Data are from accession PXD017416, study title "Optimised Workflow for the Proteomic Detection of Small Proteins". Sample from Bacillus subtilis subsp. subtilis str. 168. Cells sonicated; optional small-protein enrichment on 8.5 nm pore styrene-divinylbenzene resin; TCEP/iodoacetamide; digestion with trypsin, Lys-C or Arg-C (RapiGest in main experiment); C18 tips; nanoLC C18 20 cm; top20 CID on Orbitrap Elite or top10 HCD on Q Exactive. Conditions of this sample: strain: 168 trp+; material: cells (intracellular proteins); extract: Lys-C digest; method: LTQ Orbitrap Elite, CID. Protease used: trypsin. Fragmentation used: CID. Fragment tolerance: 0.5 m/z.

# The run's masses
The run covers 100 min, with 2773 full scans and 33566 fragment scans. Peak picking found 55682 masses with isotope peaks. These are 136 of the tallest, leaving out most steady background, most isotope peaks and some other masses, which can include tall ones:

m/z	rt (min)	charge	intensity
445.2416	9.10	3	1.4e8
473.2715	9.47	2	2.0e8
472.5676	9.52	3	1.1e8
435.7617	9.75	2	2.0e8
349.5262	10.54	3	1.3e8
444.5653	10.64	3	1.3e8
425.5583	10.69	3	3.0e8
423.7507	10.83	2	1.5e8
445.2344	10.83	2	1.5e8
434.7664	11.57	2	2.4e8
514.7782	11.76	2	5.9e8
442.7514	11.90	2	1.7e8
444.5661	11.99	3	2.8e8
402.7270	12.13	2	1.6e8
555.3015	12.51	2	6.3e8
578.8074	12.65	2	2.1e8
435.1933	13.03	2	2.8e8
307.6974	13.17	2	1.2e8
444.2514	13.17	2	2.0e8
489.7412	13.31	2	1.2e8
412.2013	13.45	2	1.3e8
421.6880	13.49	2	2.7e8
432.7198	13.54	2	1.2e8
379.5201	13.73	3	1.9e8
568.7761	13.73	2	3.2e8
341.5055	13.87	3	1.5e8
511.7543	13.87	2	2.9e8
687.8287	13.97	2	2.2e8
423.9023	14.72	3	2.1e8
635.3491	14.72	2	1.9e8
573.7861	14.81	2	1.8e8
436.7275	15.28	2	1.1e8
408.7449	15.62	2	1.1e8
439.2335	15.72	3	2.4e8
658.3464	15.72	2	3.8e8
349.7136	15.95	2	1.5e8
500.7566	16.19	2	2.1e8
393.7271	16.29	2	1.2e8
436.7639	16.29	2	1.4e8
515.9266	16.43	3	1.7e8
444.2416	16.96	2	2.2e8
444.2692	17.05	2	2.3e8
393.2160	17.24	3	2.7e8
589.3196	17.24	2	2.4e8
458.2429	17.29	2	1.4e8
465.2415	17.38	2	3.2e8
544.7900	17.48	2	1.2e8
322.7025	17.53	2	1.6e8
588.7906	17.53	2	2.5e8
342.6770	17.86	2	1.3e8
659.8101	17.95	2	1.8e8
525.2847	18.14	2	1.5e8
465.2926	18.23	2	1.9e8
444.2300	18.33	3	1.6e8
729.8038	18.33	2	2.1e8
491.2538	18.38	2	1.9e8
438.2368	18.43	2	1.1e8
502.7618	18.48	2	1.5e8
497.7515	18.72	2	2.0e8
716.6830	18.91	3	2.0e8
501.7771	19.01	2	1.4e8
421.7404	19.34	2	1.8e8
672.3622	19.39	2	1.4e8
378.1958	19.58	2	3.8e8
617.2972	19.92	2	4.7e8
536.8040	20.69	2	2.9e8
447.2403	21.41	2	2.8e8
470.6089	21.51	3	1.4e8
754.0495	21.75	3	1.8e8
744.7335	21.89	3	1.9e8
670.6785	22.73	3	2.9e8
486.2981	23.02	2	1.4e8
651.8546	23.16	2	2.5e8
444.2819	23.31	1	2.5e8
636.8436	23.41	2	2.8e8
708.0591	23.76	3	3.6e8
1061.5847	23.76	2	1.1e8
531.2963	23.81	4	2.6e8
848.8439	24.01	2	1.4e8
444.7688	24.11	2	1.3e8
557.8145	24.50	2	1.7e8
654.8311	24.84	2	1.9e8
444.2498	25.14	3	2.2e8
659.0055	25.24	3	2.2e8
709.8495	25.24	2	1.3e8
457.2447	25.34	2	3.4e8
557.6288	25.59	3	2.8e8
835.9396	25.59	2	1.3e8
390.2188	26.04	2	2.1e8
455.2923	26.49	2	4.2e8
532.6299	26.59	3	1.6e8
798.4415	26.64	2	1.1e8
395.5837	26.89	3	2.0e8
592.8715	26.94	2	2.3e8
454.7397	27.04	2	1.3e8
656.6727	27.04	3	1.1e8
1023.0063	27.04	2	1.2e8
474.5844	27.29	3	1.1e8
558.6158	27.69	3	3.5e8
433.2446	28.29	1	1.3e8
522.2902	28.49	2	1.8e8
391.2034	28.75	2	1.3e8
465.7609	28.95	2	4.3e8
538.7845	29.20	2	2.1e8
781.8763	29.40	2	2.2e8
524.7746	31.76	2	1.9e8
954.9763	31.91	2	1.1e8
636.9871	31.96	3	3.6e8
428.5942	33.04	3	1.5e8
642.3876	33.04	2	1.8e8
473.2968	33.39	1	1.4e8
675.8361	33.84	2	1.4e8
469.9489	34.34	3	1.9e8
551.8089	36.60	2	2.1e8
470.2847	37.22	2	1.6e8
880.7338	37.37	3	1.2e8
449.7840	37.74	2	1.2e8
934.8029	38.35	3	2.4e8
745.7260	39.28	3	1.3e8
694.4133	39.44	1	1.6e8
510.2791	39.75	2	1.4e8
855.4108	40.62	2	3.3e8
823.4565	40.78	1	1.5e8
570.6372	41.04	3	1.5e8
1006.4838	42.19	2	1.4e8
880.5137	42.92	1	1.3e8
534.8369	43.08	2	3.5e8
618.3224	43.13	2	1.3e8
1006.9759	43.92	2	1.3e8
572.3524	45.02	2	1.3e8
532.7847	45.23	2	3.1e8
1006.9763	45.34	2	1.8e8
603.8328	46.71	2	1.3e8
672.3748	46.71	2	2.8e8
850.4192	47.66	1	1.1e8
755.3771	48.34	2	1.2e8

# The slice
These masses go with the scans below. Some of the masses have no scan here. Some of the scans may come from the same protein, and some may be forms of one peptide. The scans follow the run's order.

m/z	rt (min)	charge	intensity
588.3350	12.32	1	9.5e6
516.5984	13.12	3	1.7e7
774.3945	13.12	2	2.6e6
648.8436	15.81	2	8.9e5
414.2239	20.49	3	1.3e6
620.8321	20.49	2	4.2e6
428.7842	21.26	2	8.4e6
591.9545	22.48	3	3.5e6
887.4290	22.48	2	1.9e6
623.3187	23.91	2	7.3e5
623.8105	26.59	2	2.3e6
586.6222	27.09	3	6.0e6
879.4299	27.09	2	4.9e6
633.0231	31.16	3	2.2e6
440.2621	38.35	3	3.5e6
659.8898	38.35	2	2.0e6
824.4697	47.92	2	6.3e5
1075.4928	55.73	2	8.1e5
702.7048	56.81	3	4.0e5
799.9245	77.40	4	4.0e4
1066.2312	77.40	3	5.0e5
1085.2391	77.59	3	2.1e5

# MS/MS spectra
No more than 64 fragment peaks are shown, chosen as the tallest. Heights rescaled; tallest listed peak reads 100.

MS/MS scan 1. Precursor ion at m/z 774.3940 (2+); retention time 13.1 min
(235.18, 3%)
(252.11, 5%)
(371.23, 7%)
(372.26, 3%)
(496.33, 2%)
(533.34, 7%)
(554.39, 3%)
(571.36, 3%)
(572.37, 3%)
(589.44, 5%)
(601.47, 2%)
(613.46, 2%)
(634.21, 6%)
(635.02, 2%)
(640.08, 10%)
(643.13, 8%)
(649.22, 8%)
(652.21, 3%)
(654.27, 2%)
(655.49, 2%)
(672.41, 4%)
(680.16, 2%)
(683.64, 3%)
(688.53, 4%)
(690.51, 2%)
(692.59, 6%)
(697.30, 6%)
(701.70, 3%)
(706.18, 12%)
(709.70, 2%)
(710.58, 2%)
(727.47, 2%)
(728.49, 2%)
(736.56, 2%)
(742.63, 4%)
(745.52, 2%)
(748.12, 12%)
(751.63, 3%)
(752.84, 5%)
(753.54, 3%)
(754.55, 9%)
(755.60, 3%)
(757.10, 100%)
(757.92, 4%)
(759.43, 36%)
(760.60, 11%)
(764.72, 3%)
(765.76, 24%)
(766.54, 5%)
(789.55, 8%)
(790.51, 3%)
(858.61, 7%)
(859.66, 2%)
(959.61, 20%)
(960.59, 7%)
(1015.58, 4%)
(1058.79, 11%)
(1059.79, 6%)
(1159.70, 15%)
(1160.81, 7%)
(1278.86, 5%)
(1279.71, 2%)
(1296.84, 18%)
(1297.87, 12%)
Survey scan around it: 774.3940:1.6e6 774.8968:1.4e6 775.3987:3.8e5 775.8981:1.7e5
Marked peaks: y_5 533.34, y_7 759.43, y_9 959.61, y_10 1058.79, y_11 1159.70, y_12 1296.84, y_12++ 649.22, y_13++ 706.18, b_2 252.11, b_5 589.44, b_6 690.51, b_7 789.55, b_9 1015.58, y_12-H2O 1278.86, y_12-H2O++ 640.08, b_2-NH3 235.18, b_3-H2O 371.23, b_5-H2O 571.36, b_5-NH3 572.37, b_6-H2O 672.41, precursor-H2O++ 765.76, y_7 M+1 760.60, b_7 M+1 790.51, y_9 M+1 960.59, y_10 M+1 1059.79, y_11 M+1 1160.81, y_12 M+1 1297.87
Likeliest peptide: HNHTVTVPEGETVK, probability 99%
Protein: Anti-sigma-W factor RsiW (rsiW, Q45588)

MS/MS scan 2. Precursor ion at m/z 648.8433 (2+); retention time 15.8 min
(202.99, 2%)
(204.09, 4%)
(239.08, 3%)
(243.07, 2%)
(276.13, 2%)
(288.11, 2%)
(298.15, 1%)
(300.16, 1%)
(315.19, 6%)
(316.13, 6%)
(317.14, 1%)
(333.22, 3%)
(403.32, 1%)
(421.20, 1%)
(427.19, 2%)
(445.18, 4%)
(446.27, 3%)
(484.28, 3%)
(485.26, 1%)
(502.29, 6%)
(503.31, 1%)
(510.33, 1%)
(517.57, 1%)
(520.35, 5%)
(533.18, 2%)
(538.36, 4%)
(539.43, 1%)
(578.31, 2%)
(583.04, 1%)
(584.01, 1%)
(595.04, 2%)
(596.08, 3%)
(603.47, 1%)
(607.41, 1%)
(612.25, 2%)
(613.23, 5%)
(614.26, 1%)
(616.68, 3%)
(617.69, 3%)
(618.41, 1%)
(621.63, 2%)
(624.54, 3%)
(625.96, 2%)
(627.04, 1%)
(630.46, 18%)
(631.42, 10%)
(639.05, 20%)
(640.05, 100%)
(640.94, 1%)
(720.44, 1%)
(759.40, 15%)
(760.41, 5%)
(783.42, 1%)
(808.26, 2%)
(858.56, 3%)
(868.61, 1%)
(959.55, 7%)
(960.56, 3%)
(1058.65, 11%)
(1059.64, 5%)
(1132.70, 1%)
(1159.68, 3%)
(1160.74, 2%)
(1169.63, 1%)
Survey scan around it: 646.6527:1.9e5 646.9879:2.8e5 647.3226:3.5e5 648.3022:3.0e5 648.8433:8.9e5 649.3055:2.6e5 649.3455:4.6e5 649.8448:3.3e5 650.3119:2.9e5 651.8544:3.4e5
Relative to scan 1, the neutral mass is about 251.10 Da lighter. The peaks in common include that scan's y_7, y_9, y_10 and y_11. Moved by the same mass: that scan's b_7 to 538.36 (b_5 here).
Marked peaks: y_7 759.40, y_8 858.56, y_9 959.55, y_10 1058.65, y_11 1159.68, b_2 239.08, b_5 538.36, b_5-H2O 520.35, precursor-H2O++ 640.05, b_5 M+1 539.43, y_7 M+1 760.41, y_9 M+1 960.56, y_10 M+1 1059.64, y_11 M+1 1160.74
Likeliest peptide: HTVTVPEGETVK, probability 98%
Protein: Anti-sigma-W factor RsiW (rsiW, Q45588)

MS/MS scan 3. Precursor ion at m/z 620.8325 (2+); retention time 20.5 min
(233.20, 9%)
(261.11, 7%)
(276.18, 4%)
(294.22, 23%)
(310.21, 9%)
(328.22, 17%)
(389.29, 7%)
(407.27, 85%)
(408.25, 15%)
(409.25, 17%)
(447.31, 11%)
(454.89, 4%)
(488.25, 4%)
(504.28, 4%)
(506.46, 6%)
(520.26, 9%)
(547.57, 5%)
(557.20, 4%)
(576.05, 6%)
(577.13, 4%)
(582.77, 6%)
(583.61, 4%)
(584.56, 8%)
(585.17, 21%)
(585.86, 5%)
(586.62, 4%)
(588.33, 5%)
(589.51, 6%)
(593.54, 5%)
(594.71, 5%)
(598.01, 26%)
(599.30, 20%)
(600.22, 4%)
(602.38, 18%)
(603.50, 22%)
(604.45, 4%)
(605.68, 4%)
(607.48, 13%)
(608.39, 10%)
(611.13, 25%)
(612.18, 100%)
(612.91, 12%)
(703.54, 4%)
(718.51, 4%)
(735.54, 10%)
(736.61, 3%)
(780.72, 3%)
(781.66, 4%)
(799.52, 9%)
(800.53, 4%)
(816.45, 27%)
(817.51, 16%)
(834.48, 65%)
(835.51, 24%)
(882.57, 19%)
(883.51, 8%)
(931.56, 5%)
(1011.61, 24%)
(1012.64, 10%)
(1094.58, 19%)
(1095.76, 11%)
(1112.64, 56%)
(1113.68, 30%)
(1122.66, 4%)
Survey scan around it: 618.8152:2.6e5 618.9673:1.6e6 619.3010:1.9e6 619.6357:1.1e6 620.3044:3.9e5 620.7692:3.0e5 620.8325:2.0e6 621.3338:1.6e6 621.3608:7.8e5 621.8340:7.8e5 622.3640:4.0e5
Marked peaks: y_2 310.21, y_3 407.27, y_4 520.26, y_5 607.48, y_6 735.54, y_7 882.57, y_8 1011.61, y_9 1112.64, b_7 834.48, b_8 931.56, b_9 1094.58, y_3-H2O 389.29, y_5-H2O 589.51, y_6-NH3 718.51, b_4-H2O 488.25, b_6-H2O 703.54, b_7-H2O 816.45, precursor-H2O++ 612.18, y_3 M+1 408.25, y_6 M+1 736.61, b_7 M+1 835.51, y_7 M+1 883.51, y_8 M+1 1012.64, b_9 M+1 1095.76, y_9 M+1 1113.68
Likeliest peptide: KTEFQSIPYK, probability 99%
Protein: Uncharacterized protein YjqA (yjqA, O34593)

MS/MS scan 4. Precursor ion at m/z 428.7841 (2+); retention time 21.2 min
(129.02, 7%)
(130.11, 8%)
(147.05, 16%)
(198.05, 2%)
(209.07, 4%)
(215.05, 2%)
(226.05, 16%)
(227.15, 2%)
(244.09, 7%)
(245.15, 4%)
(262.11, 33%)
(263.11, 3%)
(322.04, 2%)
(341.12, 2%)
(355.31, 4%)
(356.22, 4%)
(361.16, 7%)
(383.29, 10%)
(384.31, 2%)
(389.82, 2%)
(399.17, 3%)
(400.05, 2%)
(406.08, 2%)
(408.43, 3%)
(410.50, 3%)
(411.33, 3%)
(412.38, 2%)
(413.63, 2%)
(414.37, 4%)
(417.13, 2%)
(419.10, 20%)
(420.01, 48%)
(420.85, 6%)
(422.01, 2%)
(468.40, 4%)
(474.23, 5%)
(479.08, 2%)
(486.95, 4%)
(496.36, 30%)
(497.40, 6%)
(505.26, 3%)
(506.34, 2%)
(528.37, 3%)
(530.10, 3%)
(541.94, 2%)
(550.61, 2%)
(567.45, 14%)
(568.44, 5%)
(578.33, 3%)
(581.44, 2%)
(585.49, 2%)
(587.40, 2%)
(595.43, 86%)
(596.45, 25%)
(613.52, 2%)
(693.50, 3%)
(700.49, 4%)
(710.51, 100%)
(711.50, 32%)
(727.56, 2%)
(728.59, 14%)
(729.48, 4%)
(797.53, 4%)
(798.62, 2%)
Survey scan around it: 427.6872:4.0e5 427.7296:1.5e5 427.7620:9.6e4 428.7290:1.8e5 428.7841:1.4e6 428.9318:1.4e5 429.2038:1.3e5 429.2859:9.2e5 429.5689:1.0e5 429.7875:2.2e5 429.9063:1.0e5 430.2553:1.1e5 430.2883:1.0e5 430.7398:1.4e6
Marked peaks: y_1 147.05, y_2 262.11, y_3 361.16, y_4 474.23, y_5 587.40, y_6 700.49, b_3 383.29, b_4 496.36, b_5 595.43, b_6 710.51, y_1-NH3 130.11, y_2-H2O 244.09, b_5-NH3 578.33, b_6-NH3 693.50, a_3 355.31, a_4 468.40, a_5 567.45, precursor-H2O++ 420.01, b_3 M+1 384.31, b_4 M+1 497.40, b_5 M+1 596.45, b_6 M+1 711.50
Likeliest peptide: RLILVDK, probability 98%
Protein: Uncharacterized protein YjqA (yjqA, O34593) (or a close relative)

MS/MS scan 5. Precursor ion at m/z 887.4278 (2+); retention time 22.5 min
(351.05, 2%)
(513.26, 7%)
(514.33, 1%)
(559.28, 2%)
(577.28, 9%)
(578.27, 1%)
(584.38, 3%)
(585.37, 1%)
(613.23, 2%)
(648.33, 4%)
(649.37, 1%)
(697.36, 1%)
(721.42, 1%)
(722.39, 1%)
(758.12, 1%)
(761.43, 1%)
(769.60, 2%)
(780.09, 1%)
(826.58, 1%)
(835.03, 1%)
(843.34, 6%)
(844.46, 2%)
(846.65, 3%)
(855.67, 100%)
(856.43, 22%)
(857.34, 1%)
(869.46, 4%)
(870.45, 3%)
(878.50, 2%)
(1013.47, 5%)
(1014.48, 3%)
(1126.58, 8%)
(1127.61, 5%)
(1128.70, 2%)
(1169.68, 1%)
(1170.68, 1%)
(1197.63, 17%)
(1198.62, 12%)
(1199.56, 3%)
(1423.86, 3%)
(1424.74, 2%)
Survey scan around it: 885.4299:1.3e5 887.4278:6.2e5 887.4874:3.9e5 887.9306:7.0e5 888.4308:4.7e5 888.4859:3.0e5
Marked peaks: y_5 577.28, y_6 648.33, b_6 721.42, b_8 1013.47, b_9 1126.58, b_10 1197.63, b_12 1423.86, precursor-H2O++ 878.50, y_5 M+1 578.27, y_6 M+1 649.37, b_8 M+1 1014.48, b_9 M+1 1127.61, b_12 M+1 1424.74
Likeliest peptide: SQRVSYYEIAPEGM[Oxidation]K, probability 90%
Protein: Uncharacterized protein YdfG (ydfG, P96684)

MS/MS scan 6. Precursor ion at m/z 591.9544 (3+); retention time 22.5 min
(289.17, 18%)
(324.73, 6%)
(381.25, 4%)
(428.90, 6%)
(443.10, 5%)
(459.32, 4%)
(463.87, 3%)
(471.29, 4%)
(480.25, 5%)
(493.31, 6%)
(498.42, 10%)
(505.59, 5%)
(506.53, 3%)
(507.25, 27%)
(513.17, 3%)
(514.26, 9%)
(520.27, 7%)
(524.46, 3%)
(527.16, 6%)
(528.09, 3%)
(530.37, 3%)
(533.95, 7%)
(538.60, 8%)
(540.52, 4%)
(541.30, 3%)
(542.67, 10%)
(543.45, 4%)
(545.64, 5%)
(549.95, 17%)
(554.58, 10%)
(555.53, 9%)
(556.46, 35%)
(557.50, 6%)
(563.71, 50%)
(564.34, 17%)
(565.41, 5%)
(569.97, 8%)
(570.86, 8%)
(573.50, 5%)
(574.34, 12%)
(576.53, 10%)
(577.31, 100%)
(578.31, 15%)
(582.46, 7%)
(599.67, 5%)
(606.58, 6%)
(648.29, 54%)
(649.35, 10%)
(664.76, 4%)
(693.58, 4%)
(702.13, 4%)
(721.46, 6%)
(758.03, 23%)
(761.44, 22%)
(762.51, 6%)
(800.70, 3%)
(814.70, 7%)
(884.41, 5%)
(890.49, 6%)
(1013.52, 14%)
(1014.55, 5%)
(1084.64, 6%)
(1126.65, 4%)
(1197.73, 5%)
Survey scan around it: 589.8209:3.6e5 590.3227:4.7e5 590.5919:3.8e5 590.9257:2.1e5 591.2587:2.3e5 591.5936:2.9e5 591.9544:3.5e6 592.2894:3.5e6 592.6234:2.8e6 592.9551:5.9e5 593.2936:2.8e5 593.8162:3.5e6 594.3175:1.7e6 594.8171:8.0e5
The same neutral mass as scan 5, at another charge and at about the same time. Shared peaks include that scan's b_6, b_8, b_9, b_10, y_5 and y_6.
Marked peaks: y_4 480.25, y_5 577.31, y_5++ 289.17, y_6 648.29, y_7 761.44, y_7++ 381.25, y_8 890.49, y_12++ 702.13, b_4 471.29, b_6 721.46, b_7 884.41, b_8 1013.52, b_8++ 507.25, b_9 1126.65, b_9++ 563.71, b_10 1197.73, b_8-H2O++ 498.42, y_5 M+1 578.31, y_6 M+1 649.35, y_7 M+1 762.51, b_8 M+1 1014.55
Likeliest peptide: SQRVSYYEIAPEGM[Oxidation]K, probability 99%
Protein: Uncharacterized protein YdfG (ydfG, P96684)

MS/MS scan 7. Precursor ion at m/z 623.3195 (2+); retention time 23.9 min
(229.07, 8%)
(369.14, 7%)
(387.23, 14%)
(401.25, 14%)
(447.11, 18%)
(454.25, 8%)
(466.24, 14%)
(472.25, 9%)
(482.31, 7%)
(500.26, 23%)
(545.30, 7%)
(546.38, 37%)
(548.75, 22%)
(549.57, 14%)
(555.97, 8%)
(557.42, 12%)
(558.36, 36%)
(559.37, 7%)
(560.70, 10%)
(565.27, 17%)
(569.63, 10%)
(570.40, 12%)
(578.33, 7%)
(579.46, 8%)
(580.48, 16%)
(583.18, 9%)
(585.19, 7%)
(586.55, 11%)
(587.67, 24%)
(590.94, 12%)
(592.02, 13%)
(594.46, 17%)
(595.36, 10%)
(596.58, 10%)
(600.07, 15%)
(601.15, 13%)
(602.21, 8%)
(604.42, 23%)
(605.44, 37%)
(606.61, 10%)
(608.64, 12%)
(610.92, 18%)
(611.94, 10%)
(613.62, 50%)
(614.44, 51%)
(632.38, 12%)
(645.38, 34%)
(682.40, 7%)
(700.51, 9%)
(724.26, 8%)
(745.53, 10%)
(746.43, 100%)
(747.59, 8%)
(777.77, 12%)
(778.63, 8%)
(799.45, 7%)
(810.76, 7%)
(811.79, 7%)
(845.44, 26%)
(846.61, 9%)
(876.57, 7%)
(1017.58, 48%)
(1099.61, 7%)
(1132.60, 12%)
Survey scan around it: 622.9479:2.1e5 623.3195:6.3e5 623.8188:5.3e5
Marked peaks: y_4 447.11, y_5 546.38, y_6 645.38, y_7 746.43, y_8 845.44, y_10 1017.58, y_11 1132.60, b_2 229.07, b_4 401.25, b_5 500.26, b_7 700.51, b_8 799.45, b_11 1099.61, b_5-H2O 482.31, b_6-H2O 583.18, b_7-H2O 682.40, a_5 472.25, precursor-H2O++ 614.44, y_7 M+1 747.59, y_8 M+1 846.61
Likeliest peptide: IDGDVTVVNGEK, probability 99%
Protein: Anti-sigma-W factor RsiW (rsiW, Q45588)

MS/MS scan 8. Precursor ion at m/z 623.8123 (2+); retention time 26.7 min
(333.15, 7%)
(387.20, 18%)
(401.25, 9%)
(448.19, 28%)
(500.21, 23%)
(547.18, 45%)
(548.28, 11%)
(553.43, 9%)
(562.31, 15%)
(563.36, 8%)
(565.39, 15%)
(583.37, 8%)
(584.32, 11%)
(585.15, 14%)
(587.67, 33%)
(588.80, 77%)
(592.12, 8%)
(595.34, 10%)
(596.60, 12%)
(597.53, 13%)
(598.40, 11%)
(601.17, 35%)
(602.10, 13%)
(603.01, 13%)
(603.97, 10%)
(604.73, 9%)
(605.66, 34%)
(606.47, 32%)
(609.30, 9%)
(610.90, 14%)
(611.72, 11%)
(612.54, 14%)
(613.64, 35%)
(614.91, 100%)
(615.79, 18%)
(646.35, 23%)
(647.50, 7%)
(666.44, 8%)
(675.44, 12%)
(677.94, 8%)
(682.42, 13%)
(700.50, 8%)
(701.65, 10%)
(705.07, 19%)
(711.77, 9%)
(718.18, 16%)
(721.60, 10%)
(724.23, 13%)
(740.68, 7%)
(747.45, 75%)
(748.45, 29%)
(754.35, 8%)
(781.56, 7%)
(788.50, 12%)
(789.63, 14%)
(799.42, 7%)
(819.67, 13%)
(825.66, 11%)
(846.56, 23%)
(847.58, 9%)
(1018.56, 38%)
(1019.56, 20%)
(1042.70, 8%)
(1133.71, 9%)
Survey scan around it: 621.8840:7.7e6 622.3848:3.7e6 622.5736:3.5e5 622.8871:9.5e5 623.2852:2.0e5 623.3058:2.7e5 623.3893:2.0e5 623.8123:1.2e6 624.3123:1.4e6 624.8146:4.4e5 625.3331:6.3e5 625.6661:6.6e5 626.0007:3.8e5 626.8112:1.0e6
Against scan 7, this peptide measures about 0.99 Da heavier. The peaks in common include scan 7's b_4, b_5, b_7 and b_8.
Marked peaks: y_3 333.15, y_4 448.19, y_5 547.18, y_6 646.35, y_7 747.45, y_8 846.56, y_10 1018.56, y_11 1133.71, b_4 401.25, b_5 500.21, b_6 601.17, b_7 700.50, b_8 799.42, b_6-H2O 583.37, b_7-H2O 682.42, b_8-H2O 781.56, precursor-H2O++ 614.91, y_5 M+1 548.28, b_6 M+1 602.10, y_6 M+1 647.50, y_7 M+1 748.45, y_8 M+1 847.58, y_10 M+1 1019.56
Likeliest peptide: IDGDVTVVN[Deamidated]GEK, probability 98%
Protein: Anti-sigma-W factor RsiW (rsiW, Q45588)

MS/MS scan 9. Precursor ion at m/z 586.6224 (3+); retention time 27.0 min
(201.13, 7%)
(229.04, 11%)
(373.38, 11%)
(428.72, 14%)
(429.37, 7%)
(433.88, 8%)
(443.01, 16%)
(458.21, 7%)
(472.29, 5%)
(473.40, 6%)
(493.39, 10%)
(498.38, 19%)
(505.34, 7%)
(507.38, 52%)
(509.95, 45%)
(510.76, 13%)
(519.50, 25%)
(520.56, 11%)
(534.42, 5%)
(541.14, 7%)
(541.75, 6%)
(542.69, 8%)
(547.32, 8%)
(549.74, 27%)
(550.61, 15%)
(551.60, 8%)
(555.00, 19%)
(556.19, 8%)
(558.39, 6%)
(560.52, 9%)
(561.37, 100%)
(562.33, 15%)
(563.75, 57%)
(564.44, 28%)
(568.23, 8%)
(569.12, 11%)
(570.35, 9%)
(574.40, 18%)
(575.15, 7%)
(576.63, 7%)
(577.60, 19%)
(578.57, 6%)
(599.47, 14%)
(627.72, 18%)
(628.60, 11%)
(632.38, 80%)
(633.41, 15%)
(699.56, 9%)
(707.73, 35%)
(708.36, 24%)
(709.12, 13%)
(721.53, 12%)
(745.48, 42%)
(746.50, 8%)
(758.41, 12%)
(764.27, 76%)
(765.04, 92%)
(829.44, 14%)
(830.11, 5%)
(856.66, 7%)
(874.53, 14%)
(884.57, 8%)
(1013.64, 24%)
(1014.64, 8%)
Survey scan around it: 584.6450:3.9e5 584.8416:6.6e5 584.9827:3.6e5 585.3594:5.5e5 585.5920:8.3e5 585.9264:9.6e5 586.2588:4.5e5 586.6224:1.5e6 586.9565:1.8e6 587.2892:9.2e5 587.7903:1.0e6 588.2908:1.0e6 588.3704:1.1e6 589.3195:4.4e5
Relative to scan 5, this peptide measures about 16.00 Da lighter. Recurring here: that scan's b_6 and b_8. Shifted by that mass: that scan's y_5 to 561.37, y_6 to 632.38.
Marked peaks: y_5 561.37, y_6 632.38, y_7 745.48, y_7++ 373.38, y_8 874.53, y_9++ 519.50, b_5 558.39, b_6 721.53, b_7 884.57, b_7++ 443.01, b_8 1013.64, b_8++ 507.38, b_9++ 563.75, b_10++ 599.47, b_7-H2O++ 433.88, b_8-H2O++ 498.38, b_9-H2O++ 555.00, y_5 M+1 562.33, y_6 M+1 633.41, y_7 M+1 746.50, b_8 M+1 1014.64
Likeliest peptide: SQRVSYYEIAPEGMK, probability 90%
Protein: Uncharacterized protein YdfG (ydfG, P96684)

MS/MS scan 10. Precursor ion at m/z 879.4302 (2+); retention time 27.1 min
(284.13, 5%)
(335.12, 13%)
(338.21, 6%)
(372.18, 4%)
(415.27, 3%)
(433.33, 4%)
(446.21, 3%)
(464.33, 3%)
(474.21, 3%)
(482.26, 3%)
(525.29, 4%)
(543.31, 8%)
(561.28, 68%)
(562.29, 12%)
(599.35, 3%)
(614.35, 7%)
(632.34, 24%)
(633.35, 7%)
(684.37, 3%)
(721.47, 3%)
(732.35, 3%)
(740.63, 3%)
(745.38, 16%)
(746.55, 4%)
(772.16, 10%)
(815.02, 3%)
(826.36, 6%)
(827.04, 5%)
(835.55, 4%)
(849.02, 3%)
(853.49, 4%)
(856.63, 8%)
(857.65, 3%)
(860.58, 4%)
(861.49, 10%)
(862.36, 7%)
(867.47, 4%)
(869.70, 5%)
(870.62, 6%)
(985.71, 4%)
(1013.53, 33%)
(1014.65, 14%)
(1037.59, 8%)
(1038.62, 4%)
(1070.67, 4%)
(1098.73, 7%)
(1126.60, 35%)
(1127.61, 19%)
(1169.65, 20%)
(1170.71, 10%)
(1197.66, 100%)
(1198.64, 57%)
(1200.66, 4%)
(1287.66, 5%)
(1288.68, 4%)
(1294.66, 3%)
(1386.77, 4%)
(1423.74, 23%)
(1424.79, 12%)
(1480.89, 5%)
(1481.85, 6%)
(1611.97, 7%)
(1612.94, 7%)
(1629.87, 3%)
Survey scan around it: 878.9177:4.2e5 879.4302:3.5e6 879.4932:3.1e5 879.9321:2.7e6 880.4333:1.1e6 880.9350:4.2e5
Same neutral mass as scan 9, in a different charge state and at about the same time. Shared peaks include that scan's b_6, b_8, y_5, y_6 and y_7.
Marked peaks: y_3 335.12, y_4 464.33, y_5 561.28, y_6 632.34, y_7 745.38, y_9 1037.59, y_10 1200.66, y_11 1287.66, y_12 1386.77, y_13++ 772.16, b_3 372.18, b_6 721.47, b_8 1013.53, b_9 1126.60, b_10 1197.66, b_11 1294.66, b_12 1423.74, b_13 1480.89, y_4-H2O 446.21, y_5-H2O 543.31, y_6-H2O 614.35, b_7-NH3 867.47, a_10 1169.65, precursor-H2O++ 870.62, y_5 M+1 562.29, y_6 M+1 633.35, y_7 M+1 746.55, b_8 M+1 1014.65, y_9 M+1 1038.62, b_9 M+1 1127.61, b_10 M+1 1198.64, y_11 M+1 1288.68, b_12 M+1 1424.79
Likeliest peptide: SQRVSYYEIAPEGMK, probability 99%
Protein: Uncharacterized protein YdfG (ydfG, P96684)

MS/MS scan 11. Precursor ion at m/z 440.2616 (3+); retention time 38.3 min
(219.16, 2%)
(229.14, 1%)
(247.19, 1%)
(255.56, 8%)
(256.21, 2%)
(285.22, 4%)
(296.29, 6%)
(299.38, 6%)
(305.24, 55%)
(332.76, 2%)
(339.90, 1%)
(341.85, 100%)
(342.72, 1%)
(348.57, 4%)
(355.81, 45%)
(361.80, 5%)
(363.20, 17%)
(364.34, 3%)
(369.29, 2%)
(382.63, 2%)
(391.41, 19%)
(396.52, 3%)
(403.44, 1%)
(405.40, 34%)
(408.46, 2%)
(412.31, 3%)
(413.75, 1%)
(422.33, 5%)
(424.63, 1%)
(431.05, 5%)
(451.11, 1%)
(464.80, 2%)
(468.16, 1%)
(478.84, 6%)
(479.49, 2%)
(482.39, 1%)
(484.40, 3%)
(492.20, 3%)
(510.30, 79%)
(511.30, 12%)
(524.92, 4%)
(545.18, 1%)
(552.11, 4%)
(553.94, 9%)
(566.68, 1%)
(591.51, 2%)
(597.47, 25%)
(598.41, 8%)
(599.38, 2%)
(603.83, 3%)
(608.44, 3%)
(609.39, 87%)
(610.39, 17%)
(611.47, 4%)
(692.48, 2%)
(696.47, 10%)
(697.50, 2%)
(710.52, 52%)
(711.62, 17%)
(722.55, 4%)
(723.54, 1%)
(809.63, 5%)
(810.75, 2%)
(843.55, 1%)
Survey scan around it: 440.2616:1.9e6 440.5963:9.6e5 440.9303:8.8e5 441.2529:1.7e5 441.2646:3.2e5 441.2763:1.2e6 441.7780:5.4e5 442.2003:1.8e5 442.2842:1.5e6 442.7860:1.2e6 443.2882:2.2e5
Marked peaks: y_3 363.20, y_4 510.30, y_5 609.39, y_5++ 305.24, y_6 722.55, y_6++ 361.80, y_9++ 553.94, b_4 484.40, b_5 597.47, b_5++ 299.38, b_6 710.52, b_6++ 355.81, b_7 809.63, b_7++ 405.40, b_8++ 478.84, y_4-H2O 492.20, y_3 M+1 364.34, y_4 M+1 511.30, b_5 M+1 598.41, y_5 M+1 610.39, b_6 M+1 711.62, y_6 M+1 723.54, b_7 M+1 810.75
Likeliest peptide: LVRDLIVFTDK, probability 99%
Protein: Uncharacterized protein YjqA (yjqA, O34593)

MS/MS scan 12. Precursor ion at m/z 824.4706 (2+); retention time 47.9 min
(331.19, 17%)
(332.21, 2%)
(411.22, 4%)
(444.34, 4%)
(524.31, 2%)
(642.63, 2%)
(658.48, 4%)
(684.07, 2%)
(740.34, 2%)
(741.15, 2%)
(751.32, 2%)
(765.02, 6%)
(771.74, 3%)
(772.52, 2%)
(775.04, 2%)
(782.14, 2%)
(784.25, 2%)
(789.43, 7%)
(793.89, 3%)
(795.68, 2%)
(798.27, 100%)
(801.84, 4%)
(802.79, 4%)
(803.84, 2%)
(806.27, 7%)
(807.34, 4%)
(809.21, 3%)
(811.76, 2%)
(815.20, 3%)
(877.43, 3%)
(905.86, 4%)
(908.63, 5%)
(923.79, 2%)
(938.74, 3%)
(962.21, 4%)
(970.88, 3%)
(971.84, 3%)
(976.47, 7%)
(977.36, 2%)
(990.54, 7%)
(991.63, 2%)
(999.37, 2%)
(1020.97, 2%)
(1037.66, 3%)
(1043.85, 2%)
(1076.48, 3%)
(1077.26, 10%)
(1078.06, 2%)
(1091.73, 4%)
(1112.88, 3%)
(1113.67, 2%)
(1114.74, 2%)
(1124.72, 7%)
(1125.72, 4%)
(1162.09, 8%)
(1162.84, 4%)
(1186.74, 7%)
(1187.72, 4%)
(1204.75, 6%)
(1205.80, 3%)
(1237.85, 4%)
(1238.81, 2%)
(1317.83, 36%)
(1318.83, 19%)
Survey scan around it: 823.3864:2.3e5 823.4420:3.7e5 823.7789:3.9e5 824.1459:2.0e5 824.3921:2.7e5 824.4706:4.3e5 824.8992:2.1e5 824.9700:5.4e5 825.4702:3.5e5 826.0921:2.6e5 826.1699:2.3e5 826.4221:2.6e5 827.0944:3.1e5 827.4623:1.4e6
Marked peaks: y_3 331.19, y_4 444.34, y_6 658.48, y_8 908.63, y_9 1037.66, y_10 1124.72, y_11 1237.85, y_12++ 684.07, b_4 411.22, b_8 877.43, b_9 990.54, b_10 1091.73, b_11 1204.75, b_12 1317.83, b_11-H2O 1186.74, b_9 M+1 991.63, y_10 M+1 1125.72, b_11-H2O M+1 1187.72, b_11 M+1 1205.80, y_11 M+1 1238.81, b_12 M+1 1318.83
Likeliest peptide: [Delta:H(2)C(2)]-AALELSEHITLIPSK, probability 75%
Protein: Uncharacterized protein YdfG (ydfG, P96684), if the peptide is right

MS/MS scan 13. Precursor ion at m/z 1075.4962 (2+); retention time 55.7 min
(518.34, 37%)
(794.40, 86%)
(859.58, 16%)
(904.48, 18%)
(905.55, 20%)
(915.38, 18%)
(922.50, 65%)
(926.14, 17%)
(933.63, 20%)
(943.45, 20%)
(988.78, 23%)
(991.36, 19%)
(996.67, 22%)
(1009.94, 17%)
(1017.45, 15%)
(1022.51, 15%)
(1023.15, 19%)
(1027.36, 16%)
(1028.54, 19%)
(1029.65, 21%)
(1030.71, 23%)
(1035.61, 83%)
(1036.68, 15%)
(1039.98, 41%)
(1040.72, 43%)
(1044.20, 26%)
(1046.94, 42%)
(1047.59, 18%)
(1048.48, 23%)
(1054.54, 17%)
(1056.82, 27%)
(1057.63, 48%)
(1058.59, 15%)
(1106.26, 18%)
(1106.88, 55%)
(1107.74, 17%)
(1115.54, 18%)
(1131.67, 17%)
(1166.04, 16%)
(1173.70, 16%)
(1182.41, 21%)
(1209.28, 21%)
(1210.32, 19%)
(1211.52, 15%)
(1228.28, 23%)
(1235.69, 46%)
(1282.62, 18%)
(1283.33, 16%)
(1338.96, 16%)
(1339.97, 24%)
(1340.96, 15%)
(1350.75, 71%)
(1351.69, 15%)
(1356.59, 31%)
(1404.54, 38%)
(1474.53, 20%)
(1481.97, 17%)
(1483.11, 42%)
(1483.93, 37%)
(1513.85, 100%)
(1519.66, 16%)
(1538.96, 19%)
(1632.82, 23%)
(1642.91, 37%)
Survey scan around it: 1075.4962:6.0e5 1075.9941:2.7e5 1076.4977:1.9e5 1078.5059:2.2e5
Marked peaks: y_4 518.34, y_6 794.40, y_7 922.50, y_8 1035.61, y_9 1106.88, y_10 1235.69, y_11 1350.75, y_12 1513.85, y_13 1642.91, y_15++ 943.45, b_7 915.38, b_9 1115.54, b_11 1356.59, b_12 1519.66, b_13 1632.82, y_7-H2O 904.48, y_7-NH3 905.55, b_8-NH3 1027.36, y_8 M+1 1036.68, y_9 M+1 1107.74, y_11 M+1 1351.69
Likeliest peptide: YTNEEYDEALQYIEELK, probability 99%
Protein: Uncharacterized protein YwgA (ywgA, P71046)

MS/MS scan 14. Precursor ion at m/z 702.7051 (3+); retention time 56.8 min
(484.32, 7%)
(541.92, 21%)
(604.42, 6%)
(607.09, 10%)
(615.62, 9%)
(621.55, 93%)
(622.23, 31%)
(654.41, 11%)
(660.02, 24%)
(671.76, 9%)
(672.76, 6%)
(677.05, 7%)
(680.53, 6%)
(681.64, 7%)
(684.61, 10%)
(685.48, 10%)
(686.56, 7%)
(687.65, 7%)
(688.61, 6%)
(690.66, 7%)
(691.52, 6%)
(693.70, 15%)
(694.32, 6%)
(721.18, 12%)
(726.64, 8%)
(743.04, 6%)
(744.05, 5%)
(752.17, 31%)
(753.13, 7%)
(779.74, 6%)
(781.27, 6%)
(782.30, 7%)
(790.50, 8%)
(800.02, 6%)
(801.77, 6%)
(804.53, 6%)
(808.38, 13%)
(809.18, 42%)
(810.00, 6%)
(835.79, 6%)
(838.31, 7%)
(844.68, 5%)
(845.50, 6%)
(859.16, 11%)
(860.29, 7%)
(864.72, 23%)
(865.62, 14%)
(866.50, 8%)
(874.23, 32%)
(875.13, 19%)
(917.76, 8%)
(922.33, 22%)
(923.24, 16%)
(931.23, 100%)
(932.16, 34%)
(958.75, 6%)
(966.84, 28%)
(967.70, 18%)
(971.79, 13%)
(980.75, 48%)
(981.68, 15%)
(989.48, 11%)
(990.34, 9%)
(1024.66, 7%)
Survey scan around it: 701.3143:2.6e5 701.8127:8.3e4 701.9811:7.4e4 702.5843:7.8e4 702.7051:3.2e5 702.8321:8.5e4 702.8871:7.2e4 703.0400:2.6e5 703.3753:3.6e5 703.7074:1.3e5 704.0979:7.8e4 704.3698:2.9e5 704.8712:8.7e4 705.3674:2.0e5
Marked peaks: y_5 604.42, y_8 1024.66, y_15+++ 621.55, y_16++ 989.48, y_16+++ 660.02, b_8++ 484.32, b_9++ 541.92, b_12++ 752.17, b_13++ 808.38, b_14++ 874.23, b_15++ 931.23, b_16++ 980.75
Likeliest peptide: EDLARLLRDYQELMNVK, probability 99%
Protein: Keratin, type II cytoskeletal 2 epidermal (KRT2, P35908, Homo sapiens) (or a close relative), a common contaminant

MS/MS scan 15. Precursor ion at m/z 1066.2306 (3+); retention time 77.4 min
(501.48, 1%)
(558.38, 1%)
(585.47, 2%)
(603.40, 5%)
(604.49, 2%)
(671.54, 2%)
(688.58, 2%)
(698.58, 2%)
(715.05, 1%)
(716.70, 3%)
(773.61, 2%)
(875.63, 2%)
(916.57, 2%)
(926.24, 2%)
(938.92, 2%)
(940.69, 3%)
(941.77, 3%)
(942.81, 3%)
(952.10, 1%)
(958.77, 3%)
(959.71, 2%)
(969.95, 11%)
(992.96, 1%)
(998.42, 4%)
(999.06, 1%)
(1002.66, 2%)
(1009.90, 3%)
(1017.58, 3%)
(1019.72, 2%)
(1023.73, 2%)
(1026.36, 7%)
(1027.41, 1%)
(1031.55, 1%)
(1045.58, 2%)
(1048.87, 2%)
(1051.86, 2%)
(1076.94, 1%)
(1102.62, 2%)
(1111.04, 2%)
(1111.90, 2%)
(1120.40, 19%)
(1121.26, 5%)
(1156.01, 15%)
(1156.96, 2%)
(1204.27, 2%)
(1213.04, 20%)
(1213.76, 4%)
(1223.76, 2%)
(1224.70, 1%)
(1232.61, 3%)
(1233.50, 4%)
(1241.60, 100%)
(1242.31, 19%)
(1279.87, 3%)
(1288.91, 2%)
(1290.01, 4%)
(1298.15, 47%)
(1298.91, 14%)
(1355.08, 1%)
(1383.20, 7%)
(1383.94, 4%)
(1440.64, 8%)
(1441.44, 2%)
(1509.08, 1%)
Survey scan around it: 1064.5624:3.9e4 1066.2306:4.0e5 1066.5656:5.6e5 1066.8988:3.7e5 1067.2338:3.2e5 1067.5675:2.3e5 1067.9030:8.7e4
Marked peaks: y_9 1009.90, y_18++ 969.95, y_19++ 1026.36, y_21++ 1120.40, y_22++ 1156.01, y_23++ 1213.04, y_24++ 1241.60, y_25++ 1298.15, y_27++ 1383.20, y_28++ 1440.64, b_6 603.40, b_7 716.70, b_10 958.77, y_6-NH3 671.54, y_25-H2O++ 1288.91, b_6-H2O 585.47, b_7-H2O 698.58, b_10-H2O 940.69, b_10-NH3 941.77, b_6 M+1 604.49, b_10 M+1 959.71
Likeliest peptide: GFIDGLLGNASTLSTAAVQEELAHILLEGEK, probability 99%
Protein: Uncharacterized protein YjqA (yjqA, O34593)

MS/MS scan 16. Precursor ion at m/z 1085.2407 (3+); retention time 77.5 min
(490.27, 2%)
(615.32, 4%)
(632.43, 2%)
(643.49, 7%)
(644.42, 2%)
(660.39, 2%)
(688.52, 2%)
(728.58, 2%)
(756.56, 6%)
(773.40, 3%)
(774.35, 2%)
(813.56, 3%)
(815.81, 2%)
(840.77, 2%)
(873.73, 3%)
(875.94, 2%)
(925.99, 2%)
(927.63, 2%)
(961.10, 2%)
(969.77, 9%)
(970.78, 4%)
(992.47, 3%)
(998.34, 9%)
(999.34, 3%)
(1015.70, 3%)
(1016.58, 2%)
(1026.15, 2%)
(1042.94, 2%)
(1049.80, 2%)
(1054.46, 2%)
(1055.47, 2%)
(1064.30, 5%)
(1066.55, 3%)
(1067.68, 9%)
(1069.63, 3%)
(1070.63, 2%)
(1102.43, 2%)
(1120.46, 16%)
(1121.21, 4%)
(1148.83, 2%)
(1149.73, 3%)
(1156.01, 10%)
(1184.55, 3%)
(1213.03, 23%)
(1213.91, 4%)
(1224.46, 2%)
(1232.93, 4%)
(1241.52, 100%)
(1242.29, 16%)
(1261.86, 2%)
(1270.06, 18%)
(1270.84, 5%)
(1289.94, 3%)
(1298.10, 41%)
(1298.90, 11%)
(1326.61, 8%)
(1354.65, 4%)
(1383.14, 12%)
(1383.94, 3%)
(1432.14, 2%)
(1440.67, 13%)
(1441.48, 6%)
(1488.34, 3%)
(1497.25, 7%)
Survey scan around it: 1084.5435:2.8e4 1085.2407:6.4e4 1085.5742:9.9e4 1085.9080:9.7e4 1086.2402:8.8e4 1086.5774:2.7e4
Relative to scan 15, this peptide measures about 57.03 Da heavier. Shared peaks include that scan's y_19++, y_21++, y_22++, y_23++, y_24++, y_25++, y_27++ and y_28++. Shifted by that mass: that scan's b_6 to 660.39, b_7 to 773.40, b_10 to 1015.70.
Marked peaks: y_6 688.52, y_17++ 925.99, y_18++ 969.77, y_19++ 1026.15, y_21++ 1120.46, y_22++ 1156.01, y_23++ 1213.03, y_24++ 1241.52, y_25++ 1298.10, y_27++ 1383.14, y_28++ 1440.67, b_4 490.27, b_6 660.39, b_7 773.40, b_10 1015.70, b_11 1102.43, b_21++ 1066.55, y_20-H2O++ 1067.68, y_29+++ or b_10-NH3 998.34, b_7 M+1 774.35, b_10 M+1 1016.58
Likeliest peptide: [Carbamidomethyl]-GFIDGLLGNASTLSTAAVQEELAHILLEGEK, probability 55% or GFID[Carbamidomethyl]GLLGNASTLSTAAVQEELAHILLEGEK, probability 10%
Positional isomers that this scan does not fully resolve.
Protein: Uncharacterized protein YjqA (yjqA, O34593), if the peptide is right

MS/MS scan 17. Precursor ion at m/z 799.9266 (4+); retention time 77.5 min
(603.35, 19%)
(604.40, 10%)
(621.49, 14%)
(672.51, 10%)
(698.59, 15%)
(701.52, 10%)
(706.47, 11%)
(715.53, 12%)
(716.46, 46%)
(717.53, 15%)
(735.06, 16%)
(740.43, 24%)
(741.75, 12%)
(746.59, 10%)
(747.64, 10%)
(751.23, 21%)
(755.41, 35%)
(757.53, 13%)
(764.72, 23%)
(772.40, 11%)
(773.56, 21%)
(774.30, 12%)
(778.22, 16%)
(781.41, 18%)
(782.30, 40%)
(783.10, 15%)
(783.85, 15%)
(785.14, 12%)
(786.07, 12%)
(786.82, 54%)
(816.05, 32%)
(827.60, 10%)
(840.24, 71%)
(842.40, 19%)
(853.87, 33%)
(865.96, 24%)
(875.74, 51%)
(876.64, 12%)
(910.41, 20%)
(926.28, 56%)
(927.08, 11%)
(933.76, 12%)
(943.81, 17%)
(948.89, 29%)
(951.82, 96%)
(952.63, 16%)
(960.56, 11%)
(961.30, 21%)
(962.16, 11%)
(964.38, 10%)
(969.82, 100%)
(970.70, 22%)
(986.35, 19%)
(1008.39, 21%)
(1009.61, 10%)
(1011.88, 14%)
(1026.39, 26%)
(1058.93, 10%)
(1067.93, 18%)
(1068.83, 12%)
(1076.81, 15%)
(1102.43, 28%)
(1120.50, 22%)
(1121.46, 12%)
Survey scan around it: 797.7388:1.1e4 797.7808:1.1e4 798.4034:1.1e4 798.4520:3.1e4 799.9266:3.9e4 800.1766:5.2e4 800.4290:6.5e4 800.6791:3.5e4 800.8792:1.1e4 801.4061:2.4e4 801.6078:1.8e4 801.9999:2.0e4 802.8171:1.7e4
Same neutral mass as scan 15, at another charge and at about the same time. Shared peaks include that scan's b_6, b_7, y_18++ and y_19++.
Marked peaks: y_15++ 840.24, y_16++ 875.74, y_17++ 926.28, y_18++ 969.82, y_19++ 1026.39, y_20++ 1076.81, b_6 603.35, b_7 716.46, b_8 773.56, b_6 M+1 604.40, b_7 M+1 717.53
Likeliest peptide: GFIDGLLGNASTLSTAAVQEELAHILLEGEK, probability 60% or GFIDGLLGNASTLSTAAVKEELAHILLEGEK, probability 25%
Different peptides fit this precursor.
Protein: Uncharacterized protein YjqA (yjqA, O34593), if the peptide is right

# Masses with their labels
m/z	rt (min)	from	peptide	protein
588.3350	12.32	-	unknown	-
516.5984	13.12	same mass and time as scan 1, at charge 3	HNHTVTVPEGETVK	rsiW
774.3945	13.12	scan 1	HNHTVTVPEGETVK	rsiW
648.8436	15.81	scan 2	HTVTVPEGETVK	rsiW
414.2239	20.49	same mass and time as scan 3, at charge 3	KTEFQSIPYK	yjqA
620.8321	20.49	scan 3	KTEFQSIPYK	yjqA
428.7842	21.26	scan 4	RLILVDK	yjqA (or a close relative)
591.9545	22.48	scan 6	SQRVSYYEIAPEGM[Oxidation]K	ydfG
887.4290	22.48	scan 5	SQRVSYYEIAPEGM[Oxidation]K	ydfG
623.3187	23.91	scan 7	IDGDVTVVNGEK	rsiW
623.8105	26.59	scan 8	IDGDVTVVN[Deamidated]GEK	rsiW
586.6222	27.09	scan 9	SQRVSYYEIAPEGMK	ydfG
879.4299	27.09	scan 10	SQRVSYYEIAPEGMK	ydfG
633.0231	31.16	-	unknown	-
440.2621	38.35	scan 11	LVRDLIVFTDK	yjqA
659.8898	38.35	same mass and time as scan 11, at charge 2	LVRDLIVFTDK	yjqA
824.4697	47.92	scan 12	[Delta:H(2)C(2)]-AALELSEHITLIPSK (uncertain)	ydfG, if the peptide is right
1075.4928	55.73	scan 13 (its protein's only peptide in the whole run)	YTNEEYDEALQYIEELK	ywgA (rests on one peptide)
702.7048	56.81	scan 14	EDLARLLRDYQELMNVK	KRT2 of Homo sapiens (or a close relative), a contaminant
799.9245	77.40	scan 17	GFIDGLLGNASTLSTAAVQEELAHILLEGEK (uncertain)	yjqA, if the peptide is right
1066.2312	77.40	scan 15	GFIDGLLGNASTLSTAAVQEELAHILLEGEK	yjqA
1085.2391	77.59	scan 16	[Carbamidomethyl]-GFIDGLLGNASTLSTAAVQEELAHILLEGEK (uncertain)	yjqA, if the peptide is right

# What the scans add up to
- Scans 1, 2, 7 and 8: 3 peptides of Anti-sigma-W factor RsiW (rsiW, Q45588). These scans cover residues 125-138 and 154-165 of its 208 residues.
- Scans 3, 4, 11 and 15: 4 peptides of Uncharacterized protein YjqA (yjqA, O34593). These scans cover residues 2-32, 39-56 and 63-72 of its 125 residues. 1 of the peptides could also come from a close relative. Scans 16 and 17 may belong here too.